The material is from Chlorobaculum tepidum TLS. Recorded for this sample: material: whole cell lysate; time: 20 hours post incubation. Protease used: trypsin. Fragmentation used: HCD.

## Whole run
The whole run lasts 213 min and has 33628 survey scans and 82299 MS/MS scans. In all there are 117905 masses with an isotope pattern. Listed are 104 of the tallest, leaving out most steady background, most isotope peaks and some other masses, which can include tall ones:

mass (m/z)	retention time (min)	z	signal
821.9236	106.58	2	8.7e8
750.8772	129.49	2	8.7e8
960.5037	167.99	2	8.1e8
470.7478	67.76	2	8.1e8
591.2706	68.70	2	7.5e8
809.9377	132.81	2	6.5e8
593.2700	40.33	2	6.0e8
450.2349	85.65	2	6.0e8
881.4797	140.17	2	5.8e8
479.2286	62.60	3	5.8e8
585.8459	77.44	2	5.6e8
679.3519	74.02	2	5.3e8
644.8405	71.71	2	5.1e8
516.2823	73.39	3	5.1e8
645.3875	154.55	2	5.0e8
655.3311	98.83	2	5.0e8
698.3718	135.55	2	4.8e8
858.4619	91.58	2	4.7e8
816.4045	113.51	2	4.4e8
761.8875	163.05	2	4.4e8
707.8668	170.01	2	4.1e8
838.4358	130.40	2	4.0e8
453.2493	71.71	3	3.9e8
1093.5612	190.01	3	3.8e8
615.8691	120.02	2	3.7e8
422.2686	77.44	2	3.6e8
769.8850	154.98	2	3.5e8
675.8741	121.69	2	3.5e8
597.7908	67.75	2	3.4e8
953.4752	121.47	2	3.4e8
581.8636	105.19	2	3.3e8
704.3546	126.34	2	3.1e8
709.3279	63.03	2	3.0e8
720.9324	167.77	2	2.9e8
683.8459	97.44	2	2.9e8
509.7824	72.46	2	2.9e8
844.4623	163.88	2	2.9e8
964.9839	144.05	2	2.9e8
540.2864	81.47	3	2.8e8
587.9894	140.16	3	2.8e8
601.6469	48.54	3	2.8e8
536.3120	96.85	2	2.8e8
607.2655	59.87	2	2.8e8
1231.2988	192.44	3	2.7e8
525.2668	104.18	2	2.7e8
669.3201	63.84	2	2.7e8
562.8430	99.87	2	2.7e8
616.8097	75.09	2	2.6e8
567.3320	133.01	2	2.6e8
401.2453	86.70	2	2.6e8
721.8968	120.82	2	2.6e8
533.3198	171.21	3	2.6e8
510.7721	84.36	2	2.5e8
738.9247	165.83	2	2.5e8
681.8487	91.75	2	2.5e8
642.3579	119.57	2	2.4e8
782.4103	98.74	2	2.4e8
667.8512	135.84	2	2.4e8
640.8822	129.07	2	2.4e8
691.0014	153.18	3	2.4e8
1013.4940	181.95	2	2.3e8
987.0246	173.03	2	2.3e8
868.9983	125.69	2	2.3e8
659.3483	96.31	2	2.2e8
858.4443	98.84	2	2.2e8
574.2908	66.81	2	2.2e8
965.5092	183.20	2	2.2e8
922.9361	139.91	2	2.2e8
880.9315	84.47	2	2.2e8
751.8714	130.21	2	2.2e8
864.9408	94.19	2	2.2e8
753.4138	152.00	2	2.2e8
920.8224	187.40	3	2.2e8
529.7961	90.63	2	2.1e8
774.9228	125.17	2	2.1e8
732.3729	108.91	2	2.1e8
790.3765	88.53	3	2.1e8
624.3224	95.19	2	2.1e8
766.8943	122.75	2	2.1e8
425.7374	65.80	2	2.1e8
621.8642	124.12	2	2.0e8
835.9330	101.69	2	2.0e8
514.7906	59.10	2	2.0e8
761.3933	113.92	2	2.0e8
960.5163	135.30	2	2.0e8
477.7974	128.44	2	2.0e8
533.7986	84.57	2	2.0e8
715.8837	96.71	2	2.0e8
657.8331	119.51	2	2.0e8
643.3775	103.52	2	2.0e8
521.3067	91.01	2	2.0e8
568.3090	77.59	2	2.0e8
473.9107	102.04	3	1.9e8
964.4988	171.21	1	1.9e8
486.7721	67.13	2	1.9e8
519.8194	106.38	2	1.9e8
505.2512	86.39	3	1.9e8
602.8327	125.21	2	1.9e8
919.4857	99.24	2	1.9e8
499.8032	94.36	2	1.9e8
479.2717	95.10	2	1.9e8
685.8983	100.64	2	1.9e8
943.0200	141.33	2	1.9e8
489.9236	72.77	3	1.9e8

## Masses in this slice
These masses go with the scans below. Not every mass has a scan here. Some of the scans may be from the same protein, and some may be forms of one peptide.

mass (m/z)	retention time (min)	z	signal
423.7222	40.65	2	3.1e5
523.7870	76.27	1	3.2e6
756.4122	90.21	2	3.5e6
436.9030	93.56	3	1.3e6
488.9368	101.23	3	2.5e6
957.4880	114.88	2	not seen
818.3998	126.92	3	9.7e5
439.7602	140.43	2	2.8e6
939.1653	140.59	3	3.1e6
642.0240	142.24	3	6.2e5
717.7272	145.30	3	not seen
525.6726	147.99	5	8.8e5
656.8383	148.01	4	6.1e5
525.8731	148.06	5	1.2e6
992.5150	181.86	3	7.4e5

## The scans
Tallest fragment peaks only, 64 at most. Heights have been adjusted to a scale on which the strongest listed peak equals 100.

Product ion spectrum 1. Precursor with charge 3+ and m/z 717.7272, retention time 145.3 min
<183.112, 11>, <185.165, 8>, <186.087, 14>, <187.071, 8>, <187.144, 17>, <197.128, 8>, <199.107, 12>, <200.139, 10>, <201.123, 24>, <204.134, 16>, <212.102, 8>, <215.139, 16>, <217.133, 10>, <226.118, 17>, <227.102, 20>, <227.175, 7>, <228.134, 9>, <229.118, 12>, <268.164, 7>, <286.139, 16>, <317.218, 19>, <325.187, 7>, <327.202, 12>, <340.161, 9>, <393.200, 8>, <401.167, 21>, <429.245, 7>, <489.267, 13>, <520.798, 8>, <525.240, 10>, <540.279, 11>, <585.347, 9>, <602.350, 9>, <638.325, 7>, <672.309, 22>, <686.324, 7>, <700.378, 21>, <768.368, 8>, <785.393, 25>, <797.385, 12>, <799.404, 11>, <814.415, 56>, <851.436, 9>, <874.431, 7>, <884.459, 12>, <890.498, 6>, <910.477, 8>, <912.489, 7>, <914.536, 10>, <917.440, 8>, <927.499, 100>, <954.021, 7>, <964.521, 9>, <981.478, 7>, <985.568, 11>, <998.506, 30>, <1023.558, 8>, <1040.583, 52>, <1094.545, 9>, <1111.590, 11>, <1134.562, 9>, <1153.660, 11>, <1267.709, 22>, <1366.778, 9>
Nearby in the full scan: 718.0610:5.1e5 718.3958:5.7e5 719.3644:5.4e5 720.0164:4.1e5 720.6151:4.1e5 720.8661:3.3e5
Fragment matches: 927.499 y8, 814.415 y7, 1040.583 y9, 998.506 b9, 785.393 b7, 672.309 b6, 1267.709 y11, 700.378 y6, 226.118 int. PQ, 186.087 int. GQ, 884.459 b8, 327.202 int. LVN, 797.385 y7-NH3, 1111.590 b10, 1153.660 y10, 217.133 a2, 200.139 int. NI-CO, 525.240 int. PQNGQ, 585.347 y5, 1366.778 y12, 228.134 int. NI, 340.161 int. PQN, 768.368 b7-NH3, 1023.558 y9-NH3, 520.798 y9^2, 429.245 y4, 638.325 int. PQNGQL, 981.478 b9-NH3, 227.175 int. II, 954.021 y17^2
Ranked matches:
  FPQNGQLVNIILNDRPGQK (confidence 98%)
From: beta-N-acetylhexosaminidase (nagA, Q8KAN2)

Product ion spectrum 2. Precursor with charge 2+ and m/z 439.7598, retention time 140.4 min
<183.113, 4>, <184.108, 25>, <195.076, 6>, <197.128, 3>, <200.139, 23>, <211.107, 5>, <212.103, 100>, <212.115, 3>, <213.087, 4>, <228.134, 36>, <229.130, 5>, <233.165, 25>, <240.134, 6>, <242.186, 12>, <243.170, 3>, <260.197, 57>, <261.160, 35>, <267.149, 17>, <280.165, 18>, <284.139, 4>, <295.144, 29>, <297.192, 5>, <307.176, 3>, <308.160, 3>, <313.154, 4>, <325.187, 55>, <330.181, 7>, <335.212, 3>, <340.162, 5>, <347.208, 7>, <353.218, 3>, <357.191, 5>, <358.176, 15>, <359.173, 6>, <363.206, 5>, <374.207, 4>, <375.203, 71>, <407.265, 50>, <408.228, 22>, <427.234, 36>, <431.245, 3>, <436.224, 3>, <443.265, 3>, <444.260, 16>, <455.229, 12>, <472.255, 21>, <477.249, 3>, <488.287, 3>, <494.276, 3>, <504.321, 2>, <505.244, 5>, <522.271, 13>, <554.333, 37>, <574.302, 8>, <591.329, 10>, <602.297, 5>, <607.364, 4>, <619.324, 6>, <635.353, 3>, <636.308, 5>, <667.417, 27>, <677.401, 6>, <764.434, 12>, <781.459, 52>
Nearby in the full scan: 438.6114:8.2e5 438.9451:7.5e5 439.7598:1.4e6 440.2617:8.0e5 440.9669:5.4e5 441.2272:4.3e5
Fragment matches: 260.197 y2, 407.265 y3, 228.134 b3, 200.139 a3, 472.255 b5, 444.260 a5, 242.186 y2-H2O, 591.329 a6, 619.324 b6, 359.173 int. GGIM, 243.170 y2-NH3, 431.245 parent-NH3^2
Ranked matches:
  IGGIMFLK (confidence 55%)
From: beta-N-acetylhexosaminidase (nagA, Q8KAN2), if the peptide is right

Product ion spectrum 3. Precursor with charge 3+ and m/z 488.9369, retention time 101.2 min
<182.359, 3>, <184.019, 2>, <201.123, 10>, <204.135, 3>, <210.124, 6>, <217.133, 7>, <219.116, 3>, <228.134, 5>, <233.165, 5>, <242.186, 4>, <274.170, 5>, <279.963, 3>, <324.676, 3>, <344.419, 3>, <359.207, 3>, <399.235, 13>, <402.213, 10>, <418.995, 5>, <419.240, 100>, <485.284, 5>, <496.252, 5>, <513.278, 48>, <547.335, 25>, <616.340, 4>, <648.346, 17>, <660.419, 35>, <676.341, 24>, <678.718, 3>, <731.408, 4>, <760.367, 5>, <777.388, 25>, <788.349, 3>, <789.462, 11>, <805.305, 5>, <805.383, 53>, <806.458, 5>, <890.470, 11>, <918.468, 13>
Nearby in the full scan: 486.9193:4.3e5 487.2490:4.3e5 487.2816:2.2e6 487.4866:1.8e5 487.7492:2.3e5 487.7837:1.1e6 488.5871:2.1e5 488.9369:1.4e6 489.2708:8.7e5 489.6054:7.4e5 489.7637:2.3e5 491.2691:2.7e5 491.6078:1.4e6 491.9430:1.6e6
Fragment matches: 419.240 y3, 805.383 b6, 513.278 b4, 660.419 y5, 777.388 a6, 547.335 y4, 676.341 b5, 648.346 a5, 399.235 b3, 918.468 b7, 890.470 a7, 789.462 y6, 402.213 y3-NH3, 210.124 y3^2, 274.170 y4^2, 485.284 a4, 496.252 b4-NH3, 242.186 int. LK
Ranked matches:
  RLENYELKPFR (confidence 99%)
From: beta-N-acetylhexosaminidase (nagA, Q8KAN2)

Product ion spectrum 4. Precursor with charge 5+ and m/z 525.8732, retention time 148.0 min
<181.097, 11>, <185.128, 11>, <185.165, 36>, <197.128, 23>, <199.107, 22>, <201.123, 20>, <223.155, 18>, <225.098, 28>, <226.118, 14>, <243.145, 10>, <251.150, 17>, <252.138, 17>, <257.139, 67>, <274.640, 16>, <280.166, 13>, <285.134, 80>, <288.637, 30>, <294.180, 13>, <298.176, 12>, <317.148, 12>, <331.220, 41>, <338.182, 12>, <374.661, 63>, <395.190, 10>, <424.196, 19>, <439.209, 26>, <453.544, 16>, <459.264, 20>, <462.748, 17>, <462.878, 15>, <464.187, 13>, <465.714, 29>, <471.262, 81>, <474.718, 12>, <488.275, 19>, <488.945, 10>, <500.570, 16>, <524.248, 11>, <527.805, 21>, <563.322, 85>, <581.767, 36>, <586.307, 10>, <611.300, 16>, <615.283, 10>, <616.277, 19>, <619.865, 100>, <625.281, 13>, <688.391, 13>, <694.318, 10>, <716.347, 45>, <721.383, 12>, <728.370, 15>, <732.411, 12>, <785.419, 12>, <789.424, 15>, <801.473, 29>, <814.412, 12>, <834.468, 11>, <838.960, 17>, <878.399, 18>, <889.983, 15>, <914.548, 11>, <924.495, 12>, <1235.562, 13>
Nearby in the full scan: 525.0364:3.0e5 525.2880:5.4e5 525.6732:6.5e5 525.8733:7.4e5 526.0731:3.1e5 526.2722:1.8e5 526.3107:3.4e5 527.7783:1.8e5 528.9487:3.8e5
Fragment matches: 619.865 y11^2, 563.322 y10^2, 471.262 y8^2, 285.134 b2, 257.139 a2, 374.661 b7^2, 331.220 y2, 581.767 b11^2, 288.637 b5^2, 465.714 b9-H2O^2, 225.098 int. SH, 439.209 b4, 197.128 int. PV, 527.805 y9^2, 459.264 y12^3, 201.123 int. VT, 616.277 b12-H2O^2, 424.196 b8^2, 488.275 y13^3, 223.155 int. HL-CO, 251.150 int. HL, 462.748 y8-NH3^2, 838.960 y15^2, 252.138 y4^2, 500.570 b14^3, 611.300 int. PVLEGD, 728.370 y6-NH3, 789.424 y14^2, 462.878 b13^3, 688.391 y12^2, 625.281 b12^2, 464.187 int. PGHGD, 338.182 int. SHL, 474.718 b9^2, 317.148 b6^2, 924.495 y8-NH3, 524.248 b10^2, 185.128 int. LA, 615.283 b6-H2O
Ranked matches:
  HFPGHGDVTVDSHLALPVLEGDRR picked at isotope +1 (confidence 99%)
From: beta-N-acetylhexosaminidase (nagA, Q8KAN2)

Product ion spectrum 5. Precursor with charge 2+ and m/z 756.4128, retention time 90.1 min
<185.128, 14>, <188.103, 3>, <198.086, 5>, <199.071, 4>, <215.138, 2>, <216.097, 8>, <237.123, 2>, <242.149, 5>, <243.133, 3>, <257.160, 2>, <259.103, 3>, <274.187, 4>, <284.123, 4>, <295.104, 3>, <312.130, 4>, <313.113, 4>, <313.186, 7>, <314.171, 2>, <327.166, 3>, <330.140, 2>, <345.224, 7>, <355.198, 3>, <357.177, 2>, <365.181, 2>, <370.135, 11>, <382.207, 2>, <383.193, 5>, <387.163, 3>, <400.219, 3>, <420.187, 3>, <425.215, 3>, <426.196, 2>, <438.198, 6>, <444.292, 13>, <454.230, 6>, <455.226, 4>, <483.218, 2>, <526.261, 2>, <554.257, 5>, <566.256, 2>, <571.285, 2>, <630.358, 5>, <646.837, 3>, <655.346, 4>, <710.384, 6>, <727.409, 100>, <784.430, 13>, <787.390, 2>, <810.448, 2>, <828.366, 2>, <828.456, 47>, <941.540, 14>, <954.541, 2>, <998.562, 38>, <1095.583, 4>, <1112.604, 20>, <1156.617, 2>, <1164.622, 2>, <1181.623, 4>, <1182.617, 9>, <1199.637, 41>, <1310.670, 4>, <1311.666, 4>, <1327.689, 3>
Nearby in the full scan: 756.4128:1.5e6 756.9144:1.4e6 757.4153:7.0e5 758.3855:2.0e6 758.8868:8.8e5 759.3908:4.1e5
Fragment matches: 727.409 y7, 828.456 y8, 1199.637 y12, 998.562 y10, 1112.604 y11, 941.540 y9, 185.128 b2, 444.292 y4, 1182.617 y12-NH3, 216.097 int. QS, 345.224 y3, 313.186 b3, 710.384 y7-NH3, 454.230 int. PGEVA, 383.193 b4-NH3, 198.086 int. QS-H2O, 242.149 int. LQ, 630.358 y6, 554.257 b6-NH3, 284.123 int. PGE, 312.130 int. QSN-H2O, 1311.666 y13-NH3+i, 1310.670 y13-NH3, 1181.623 y12-H2O, 1095.583 y11-NH3, 655.346 y13-H2O^2, 274.187 y2, 1327.689 y13, 259.103 int. SNG, 188.103 int. QS-CO, 400.219 b4, 387.163 int. QSNG, 571.285 b6, 257.160 y2-NH3, 330.140 int. QSN, 215.138 int. LT, 357.177 int. GEVA, 382.207 b4-H2O, 810.448 y8-H2O
Ranked matches:
  ALQSNGLTPGEVAVR (confidence 99%)
From: beta-N-acetylhexosaminidase (nagA, Q8KAN2)

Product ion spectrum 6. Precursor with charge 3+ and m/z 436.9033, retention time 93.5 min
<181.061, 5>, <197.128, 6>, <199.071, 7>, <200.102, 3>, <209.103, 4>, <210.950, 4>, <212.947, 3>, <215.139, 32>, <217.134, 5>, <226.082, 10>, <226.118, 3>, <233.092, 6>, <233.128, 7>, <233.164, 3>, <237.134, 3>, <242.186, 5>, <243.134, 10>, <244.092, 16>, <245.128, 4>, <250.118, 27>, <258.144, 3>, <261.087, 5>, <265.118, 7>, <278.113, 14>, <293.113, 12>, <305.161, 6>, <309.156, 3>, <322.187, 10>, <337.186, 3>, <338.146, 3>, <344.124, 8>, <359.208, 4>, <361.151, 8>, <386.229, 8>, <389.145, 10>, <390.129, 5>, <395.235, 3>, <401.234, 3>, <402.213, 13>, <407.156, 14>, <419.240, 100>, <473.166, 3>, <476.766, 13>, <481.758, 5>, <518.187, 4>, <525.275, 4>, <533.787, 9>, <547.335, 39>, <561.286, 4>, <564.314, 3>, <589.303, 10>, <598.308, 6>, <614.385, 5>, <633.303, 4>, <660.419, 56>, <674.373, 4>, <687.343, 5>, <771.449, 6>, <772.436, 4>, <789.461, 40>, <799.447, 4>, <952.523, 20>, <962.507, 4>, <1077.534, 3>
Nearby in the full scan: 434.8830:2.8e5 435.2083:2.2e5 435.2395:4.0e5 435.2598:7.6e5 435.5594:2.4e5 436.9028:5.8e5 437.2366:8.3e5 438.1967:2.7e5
Compared with scan 3, this peptide measures about 156.10 Da lighter. The peaks in common include scan 3's y3, y4, y5 and y6. Shifted by that mass: scan 3's b3 to 243.134 (b2 here).
Fragment matches: 419.240 y3, 660.419 y5, 789.461 y6, 547.335 y4, 215.139 a2, 250.118 int. NY-CO, 952.523 y7, 244.092 int. EN, 278.113 int. NY, 407.156 int. ENY, 402.213 y3-NH3, 476.766 y7^2, 293.113 int. YE, 243.134 b2, 226.082 int. EN-H2O, 589.303 y9-H2O^2, 389.145 int. ENY-H2O, 322.187 y2, 533.787 y8^2, 386.229 y6-H2O^2, 265.118 int. YE-CO, 771.449 y6-H2O, 598.308 y9^2, 305.161 y2-NH3, 242.186 int. LK, 217.134 int. PF-CO, 525.275 y8-NH3^2, 772.436 y6-NH3, 245.128 int. PF, 395.235 y6^2
Ranked matches:
  LENYELKPFR (confidence 99%)
From: beta-N-acetylhexosaminidase (nagA, Q8KAN2)

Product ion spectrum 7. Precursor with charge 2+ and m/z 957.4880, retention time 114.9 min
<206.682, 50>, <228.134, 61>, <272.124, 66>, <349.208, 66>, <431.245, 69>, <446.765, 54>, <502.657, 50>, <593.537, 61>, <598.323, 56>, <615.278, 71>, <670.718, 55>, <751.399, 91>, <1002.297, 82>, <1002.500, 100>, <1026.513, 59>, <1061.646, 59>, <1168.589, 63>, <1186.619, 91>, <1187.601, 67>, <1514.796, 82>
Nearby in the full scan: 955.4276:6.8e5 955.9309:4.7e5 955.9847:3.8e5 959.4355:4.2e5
Fragment matches: 1002.500 y8, 751.399 y6, 1186.619 y10, 1514.796 y14, 615.278 b7, 272.124 b3, 228.134 int. VQ, 1026.513 b11
Ranked matches:
  GDVQSAGILANHFQELSK (confidence 90%)
From: beta-N-acetylhexosaminidase (nagA, Q8KAN2)

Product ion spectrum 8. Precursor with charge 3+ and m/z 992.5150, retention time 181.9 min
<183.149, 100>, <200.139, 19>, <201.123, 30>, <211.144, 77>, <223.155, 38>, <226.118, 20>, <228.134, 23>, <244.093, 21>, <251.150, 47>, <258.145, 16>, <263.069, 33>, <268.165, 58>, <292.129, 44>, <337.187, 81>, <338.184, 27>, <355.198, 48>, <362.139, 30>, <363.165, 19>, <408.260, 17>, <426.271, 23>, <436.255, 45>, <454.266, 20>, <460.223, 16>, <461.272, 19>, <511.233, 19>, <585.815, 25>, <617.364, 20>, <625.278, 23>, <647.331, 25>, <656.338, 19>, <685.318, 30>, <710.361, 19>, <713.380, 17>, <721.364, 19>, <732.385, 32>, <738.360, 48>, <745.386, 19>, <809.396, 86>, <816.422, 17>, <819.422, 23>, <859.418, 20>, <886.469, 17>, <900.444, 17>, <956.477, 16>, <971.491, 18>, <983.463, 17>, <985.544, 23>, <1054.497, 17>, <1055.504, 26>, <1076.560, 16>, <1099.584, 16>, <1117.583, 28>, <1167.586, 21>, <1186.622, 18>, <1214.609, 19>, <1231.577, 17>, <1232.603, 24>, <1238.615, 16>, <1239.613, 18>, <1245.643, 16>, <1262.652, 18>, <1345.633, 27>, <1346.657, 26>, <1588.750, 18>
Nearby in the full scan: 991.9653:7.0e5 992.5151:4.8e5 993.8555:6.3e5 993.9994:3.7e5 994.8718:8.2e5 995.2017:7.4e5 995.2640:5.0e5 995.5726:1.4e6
Fragment matches: 292.129 b3, 732.385 y8, 201.123 y2-NH3, 1117.583 y12, 585.815 b11^2, 1232.603 y13, 985.544 b9, 819.422 y9, 617.364 y7, 461.272 y5, 200.139 y2-H2O, 1214.609 y13-H2O, 721.364 b14-H2O^2, 886.469 b8, 1099.584 b10
Ranked matches:
  SFGDRIPLVNAMSAAVIDGLQSN[+0.9840]GVAATAK picked at isotope +1 (confidence 65%)
From: beta-N-acetylhexosaminidase (nagA, Q8KAN2), if the peptide is right

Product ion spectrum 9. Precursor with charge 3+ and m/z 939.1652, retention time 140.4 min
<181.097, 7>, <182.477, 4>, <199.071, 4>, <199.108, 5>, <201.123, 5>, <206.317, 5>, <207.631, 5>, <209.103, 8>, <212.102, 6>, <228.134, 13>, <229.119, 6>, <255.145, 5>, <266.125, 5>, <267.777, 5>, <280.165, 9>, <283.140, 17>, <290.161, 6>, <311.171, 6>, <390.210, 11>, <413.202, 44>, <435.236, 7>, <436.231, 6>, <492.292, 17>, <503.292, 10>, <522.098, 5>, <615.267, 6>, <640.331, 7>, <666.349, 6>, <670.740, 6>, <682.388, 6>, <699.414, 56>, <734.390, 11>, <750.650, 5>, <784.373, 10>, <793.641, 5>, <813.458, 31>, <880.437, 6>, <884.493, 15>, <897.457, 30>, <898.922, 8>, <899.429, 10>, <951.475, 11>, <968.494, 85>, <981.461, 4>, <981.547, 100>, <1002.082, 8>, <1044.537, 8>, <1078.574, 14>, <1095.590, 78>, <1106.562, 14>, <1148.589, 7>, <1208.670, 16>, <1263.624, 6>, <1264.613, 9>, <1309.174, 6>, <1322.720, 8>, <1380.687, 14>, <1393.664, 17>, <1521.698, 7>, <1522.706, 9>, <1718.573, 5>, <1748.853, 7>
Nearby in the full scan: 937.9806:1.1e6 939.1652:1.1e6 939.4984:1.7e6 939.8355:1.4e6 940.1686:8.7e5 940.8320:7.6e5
Fragment matches: 981.547 y9, 968.494 b9, 1095.590 y10, 699.414 y6, 413.202 int. PTVD, 813.458 y7, 897.457 b8, 283.140 int. NPA, 492.292 b5, 1208.670 y11, 884.493 y8, 1380.687 b13, 228.134 int. LN, 951.475 b9-NH3, 390.210 y3, 734.390 b7, 503.292 y4, 1322.720 y12, 181.097 int. PT-H2O, 1148.589 b11-H2O, 640.331 int. PTVDLN, 682.388 y6-NH3, 212.102 int. NP, 880.437 b8-NH3, 311.171 int. NPV, 229.119 int. DL, 436.231 int. GIHQ, 266.125 int. HQ, 199.108 int. PT, 201.123 int. TV
Ranked matches:
  AIGIHQNYAPTVDLNINPANPVINTR (confidence 99%)
From: beta-N-acetylhexosaminidase (nagA, Q8KAN2)

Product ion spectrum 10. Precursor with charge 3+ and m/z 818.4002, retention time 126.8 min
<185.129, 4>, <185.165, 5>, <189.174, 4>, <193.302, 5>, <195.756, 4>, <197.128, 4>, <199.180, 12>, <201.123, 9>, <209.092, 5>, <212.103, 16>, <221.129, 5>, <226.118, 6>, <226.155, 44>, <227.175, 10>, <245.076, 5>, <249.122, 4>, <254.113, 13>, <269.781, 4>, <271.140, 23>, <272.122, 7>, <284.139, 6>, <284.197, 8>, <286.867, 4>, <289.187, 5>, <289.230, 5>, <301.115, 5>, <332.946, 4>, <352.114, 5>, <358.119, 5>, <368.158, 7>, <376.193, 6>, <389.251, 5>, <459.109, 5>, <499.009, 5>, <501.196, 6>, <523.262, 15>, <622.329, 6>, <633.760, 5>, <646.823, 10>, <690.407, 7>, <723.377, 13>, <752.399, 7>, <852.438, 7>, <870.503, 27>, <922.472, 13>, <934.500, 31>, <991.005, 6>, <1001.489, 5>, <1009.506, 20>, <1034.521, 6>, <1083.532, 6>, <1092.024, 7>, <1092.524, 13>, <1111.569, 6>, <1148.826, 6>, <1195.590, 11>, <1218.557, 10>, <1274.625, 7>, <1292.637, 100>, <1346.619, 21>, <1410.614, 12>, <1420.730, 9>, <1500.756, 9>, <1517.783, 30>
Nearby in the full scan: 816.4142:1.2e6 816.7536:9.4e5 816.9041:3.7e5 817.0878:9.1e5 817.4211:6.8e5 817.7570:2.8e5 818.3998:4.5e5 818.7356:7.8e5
Fragment matches: 1292.637 y11, 226.155 int. PK, 1517.783 y13, 271.140 b3, 1009.506 y9, 523.262 y4, 254.113 b3-NH3, 1092.524 y20^2+i, 922.472 y8, 723.377 y6, 1195.590 y10, 646.823 y11^2, 1420.730 y12, 201.123 int. TV, 1500.756 y13-NH3, 368.158 b4-H2O, 1092.024 y20^2, 272.122 int. GVD, 1274.625 y11-H2O, 622.329 y5, 991.005 y18^2, 284.139 int. PW, 376.193 y3, 1034.521 y19^2, 221.129 int. TF-CO, 249.122 int. TF
Ranked matches:
  NGVDSGTGTFPKPWSAQTVFSNR (confidence 99%)
From: beta-N-acetylhexosaminidase (nagA, Q8KAN2)

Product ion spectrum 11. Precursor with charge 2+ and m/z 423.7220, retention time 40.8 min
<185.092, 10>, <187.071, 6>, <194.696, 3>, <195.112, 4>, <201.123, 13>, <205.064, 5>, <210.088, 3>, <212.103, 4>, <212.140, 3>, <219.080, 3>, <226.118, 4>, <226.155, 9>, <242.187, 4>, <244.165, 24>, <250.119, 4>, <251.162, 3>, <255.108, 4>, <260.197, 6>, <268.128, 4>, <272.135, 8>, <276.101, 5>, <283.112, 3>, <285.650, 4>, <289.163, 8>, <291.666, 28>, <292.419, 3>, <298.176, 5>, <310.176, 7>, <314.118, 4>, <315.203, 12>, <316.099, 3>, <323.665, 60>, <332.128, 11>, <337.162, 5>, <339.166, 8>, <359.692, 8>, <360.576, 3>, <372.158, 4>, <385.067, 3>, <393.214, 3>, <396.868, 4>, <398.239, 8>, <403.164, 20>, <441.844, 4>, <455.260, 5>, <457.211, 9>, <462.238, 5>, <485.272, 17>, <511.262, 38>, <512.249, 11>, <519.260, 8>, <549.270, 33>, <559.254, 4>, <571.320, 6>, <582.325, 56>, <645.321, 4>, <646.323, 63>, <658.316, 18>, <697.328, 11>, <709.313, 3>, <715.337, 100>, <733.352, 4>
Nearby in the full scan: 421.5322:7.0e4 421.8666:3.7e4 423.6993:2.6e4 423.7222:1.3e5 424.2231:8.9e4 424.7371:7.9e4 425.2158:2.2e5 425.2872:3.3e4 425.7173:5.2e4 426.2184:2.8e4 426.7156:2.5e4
Fragment matches: 646.323 y6, 323.665 y6^2, 582.325 y6-CH4SO, 549.270 y5, 291.666 y6-CH4SO^2, 244.165 y2, 403.164 int. PSM[+15.9949]A, 485.272 y5-CH4SO, 201.123 b2, 315.203 y3, 332.128 int. PSM[+15.9949], 226.155 y2-H2O, 398.239 y4-CH4SO, 298.176 b3, 462.238 y4, 314.118 int. PSM[+15.9949]-H2O
Ranked matches:
  SLPSM[+15.9949]APK (confidence 99%)
From: beta-N-acetylhexosaminidase (nagA, Q8KAN2)

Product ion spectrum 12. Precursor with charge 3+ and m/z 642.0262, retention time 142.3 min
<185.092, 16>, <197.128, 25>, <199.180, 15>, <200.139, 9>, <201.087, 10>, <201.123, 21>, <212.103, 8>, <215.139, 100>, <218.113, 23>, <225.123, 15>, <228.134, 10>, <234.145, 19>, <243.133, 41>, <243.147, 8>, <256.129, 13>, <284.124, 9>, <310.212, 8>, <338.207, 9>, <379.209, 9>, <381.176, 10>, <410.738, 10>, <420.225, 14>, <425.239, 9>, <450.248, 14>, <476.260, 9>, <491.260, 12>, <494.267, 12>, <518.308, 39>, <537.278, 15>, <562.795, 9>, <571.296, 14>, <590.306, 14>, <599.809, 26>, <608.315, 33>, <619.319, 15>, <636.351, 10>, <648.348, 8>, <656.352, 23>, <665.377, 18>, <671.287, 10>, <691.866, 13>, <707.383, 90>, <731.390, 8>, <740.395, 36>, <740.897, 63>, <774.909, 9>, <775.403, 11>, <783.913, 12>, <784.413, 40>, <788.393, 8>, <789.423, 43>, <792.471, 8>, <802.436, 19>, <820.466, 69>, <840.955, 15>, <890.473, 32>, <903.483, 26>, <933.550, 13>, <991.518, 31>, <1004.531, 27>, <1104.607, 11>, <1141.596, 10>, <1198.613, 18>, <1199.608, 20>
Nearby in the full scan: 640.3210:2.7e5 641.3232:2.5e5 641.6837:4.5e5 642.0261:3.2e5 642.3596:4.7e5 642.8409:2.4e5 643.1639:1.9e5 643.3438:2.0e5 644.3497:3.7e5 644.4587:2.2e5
Fragment matches: 707.383 b8, 820.466 b9, 789.423 y7, 608.315 b7, 890.473 y8, 991.518 y9, 234.145 y2, 537.278 b6, 619.319 y5, 420.225 y3, 450.248 b5, 590.306 b7-H2O, 933.550 b10, 491.260 y4, 1104.607 y10, 410.738 b9^2, 636.351 parent-NH3^3, 379.209 b4, 792.471 a9
Ranked matches:
  AVAHASAVILTTGIQAWSK (confidence 99%)
From: beta-N-acetylhexosaminidase (nagA, Q8KAN2)

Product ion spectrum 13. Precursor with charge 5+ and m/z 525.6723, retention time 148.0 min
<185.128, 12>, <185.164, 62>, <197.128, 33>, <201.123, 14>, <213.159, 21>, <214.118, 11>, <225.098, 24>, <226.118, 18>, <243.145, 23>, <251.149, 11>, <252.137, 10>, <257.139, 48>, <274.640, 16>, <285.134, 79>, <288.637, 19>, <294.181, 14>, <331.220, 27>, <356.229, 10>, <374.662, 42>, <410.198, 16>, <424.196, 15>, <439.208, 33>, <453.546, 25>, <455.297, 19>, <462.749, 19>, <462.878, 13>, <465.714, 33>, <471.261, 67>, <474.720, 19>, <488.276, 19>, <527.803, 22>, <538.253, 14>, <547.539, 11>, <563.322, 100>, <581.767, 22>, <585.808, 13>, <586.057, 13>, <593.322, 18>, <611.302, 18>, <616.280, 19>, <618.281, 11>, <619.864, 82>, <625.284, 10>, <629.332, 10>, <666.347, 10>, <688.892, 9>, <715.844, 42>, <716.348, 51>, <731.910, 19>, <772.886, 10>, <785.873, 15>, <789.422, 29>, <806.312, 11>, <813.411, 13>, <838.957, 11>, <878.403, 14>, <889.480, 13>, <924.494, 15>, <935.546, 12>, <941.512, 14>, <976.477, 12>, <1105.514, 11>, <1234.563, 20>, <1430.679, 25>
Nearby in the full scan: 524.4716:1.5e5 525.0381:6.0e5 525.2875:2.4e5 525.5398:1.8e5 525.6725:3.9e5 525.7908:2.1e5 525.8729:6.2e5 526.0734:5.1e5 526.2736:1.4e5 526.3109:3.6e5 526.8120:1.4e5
Fragment matches: 563.322 y10^2, 619.864 y11^2, 285.134 b2, 471.261 y8^2, 257.139 a2, 374.662 b7^2, 465.714 b9-H2O^2, 197.128 int. PV, 439.208 b4, 789.422 y14^2, 331.220 y2, 225.098 int. SH, 527.803 y9^2, 581.767 b11^2, 731.910 y13^2, 616.280 b12-H2O^2, 288.637 b5^2, 488.276 y13^3, 474.720 b9^2, 462.749 y8-NH3^2, 593.322 y16^3, 611.302 int. PVLEGD, 785.873 b15^2, 924.494 y8-NH3, 424.196 b8^2, 941.512 y8, 201.123 int. VT, 462.878 b13^3, 889.480 y16^2, 185.128 int. LA, 838.957 y15^2, 251.149 int. HL, 625.284 b12^2, 252.137 y4^2
Ranked matches:
  HFPGHGDVTVDSHLALPVLEGDRR (confidence 99%)
From: beta-N-acetylhexosaminidase (nagA, Q8KAN2)
Probably co-isolated: IVVNKLPVEEYFKDEFK (4+, m/z 525.04): 213.159 b2, 294.181 y2, 538.253 y4, 666.347 y5, 813.411 y6, 976.477 y7, 1105.514 y8, 1234.563 y9, 1430.679 y11

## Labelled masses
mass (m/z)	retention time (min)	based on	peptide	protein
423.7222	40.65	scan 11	SLPSM[+15.9949]APK	nagA
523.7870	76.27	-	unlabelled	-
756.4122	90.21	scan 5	ALQSNGLTPGEVAVR	nagA
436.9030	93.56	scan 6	LENYELKPFR	nagA
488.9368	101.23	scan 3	RLENYELKPFR	nagA
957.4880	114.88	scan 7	GDVQSAGILANHFQELSK	nagA
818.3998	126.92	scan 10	NGVDSGTGTFPKPWSAQTVFSNR	nagA
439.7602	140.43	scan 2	IGGIMFLK (uncertain)	nagA, if the peptide is right
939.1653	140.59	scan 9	AIGIHQNYAPTVDLNINPANPVINTR	nagA
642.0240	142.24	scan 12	AVAHASAVILTTGIQAWSK	nagA
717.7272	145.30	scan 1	FPQNGQLVNIILNDRPGQK	nagA
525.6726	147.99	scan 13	HFPGHGDVTVDSHLALPVLEGDRR	nagA
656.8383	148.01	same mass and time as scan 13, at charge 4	HFPGHGDVTVDSHLALPVLEGDRR	nagA
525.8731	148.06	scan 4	HFPGHGDVTVDSHLALPVLEGDRR picked at isotope +1	nagA
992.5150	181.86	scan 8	SFGDRIPLVNAMSAAVIDGLQSN[+0.9840]GVAATAK picked at isotope +1 (uncertain)	nagA, if the peptide is right

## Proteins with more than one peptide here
- Scans 1, 3, 4, 5, 6, 7, 9, 10, 11, 12 and 13: 10 peptides of beta-N-acetylhexosaminidase (nagA, Q8KAN2). These scans cover residues 3-25, 82-99, 150-175, 206-240, 297-311, 409-427, 462-480 and 496-503 of its 564 residues. Scans 2 and 8 may belong here too.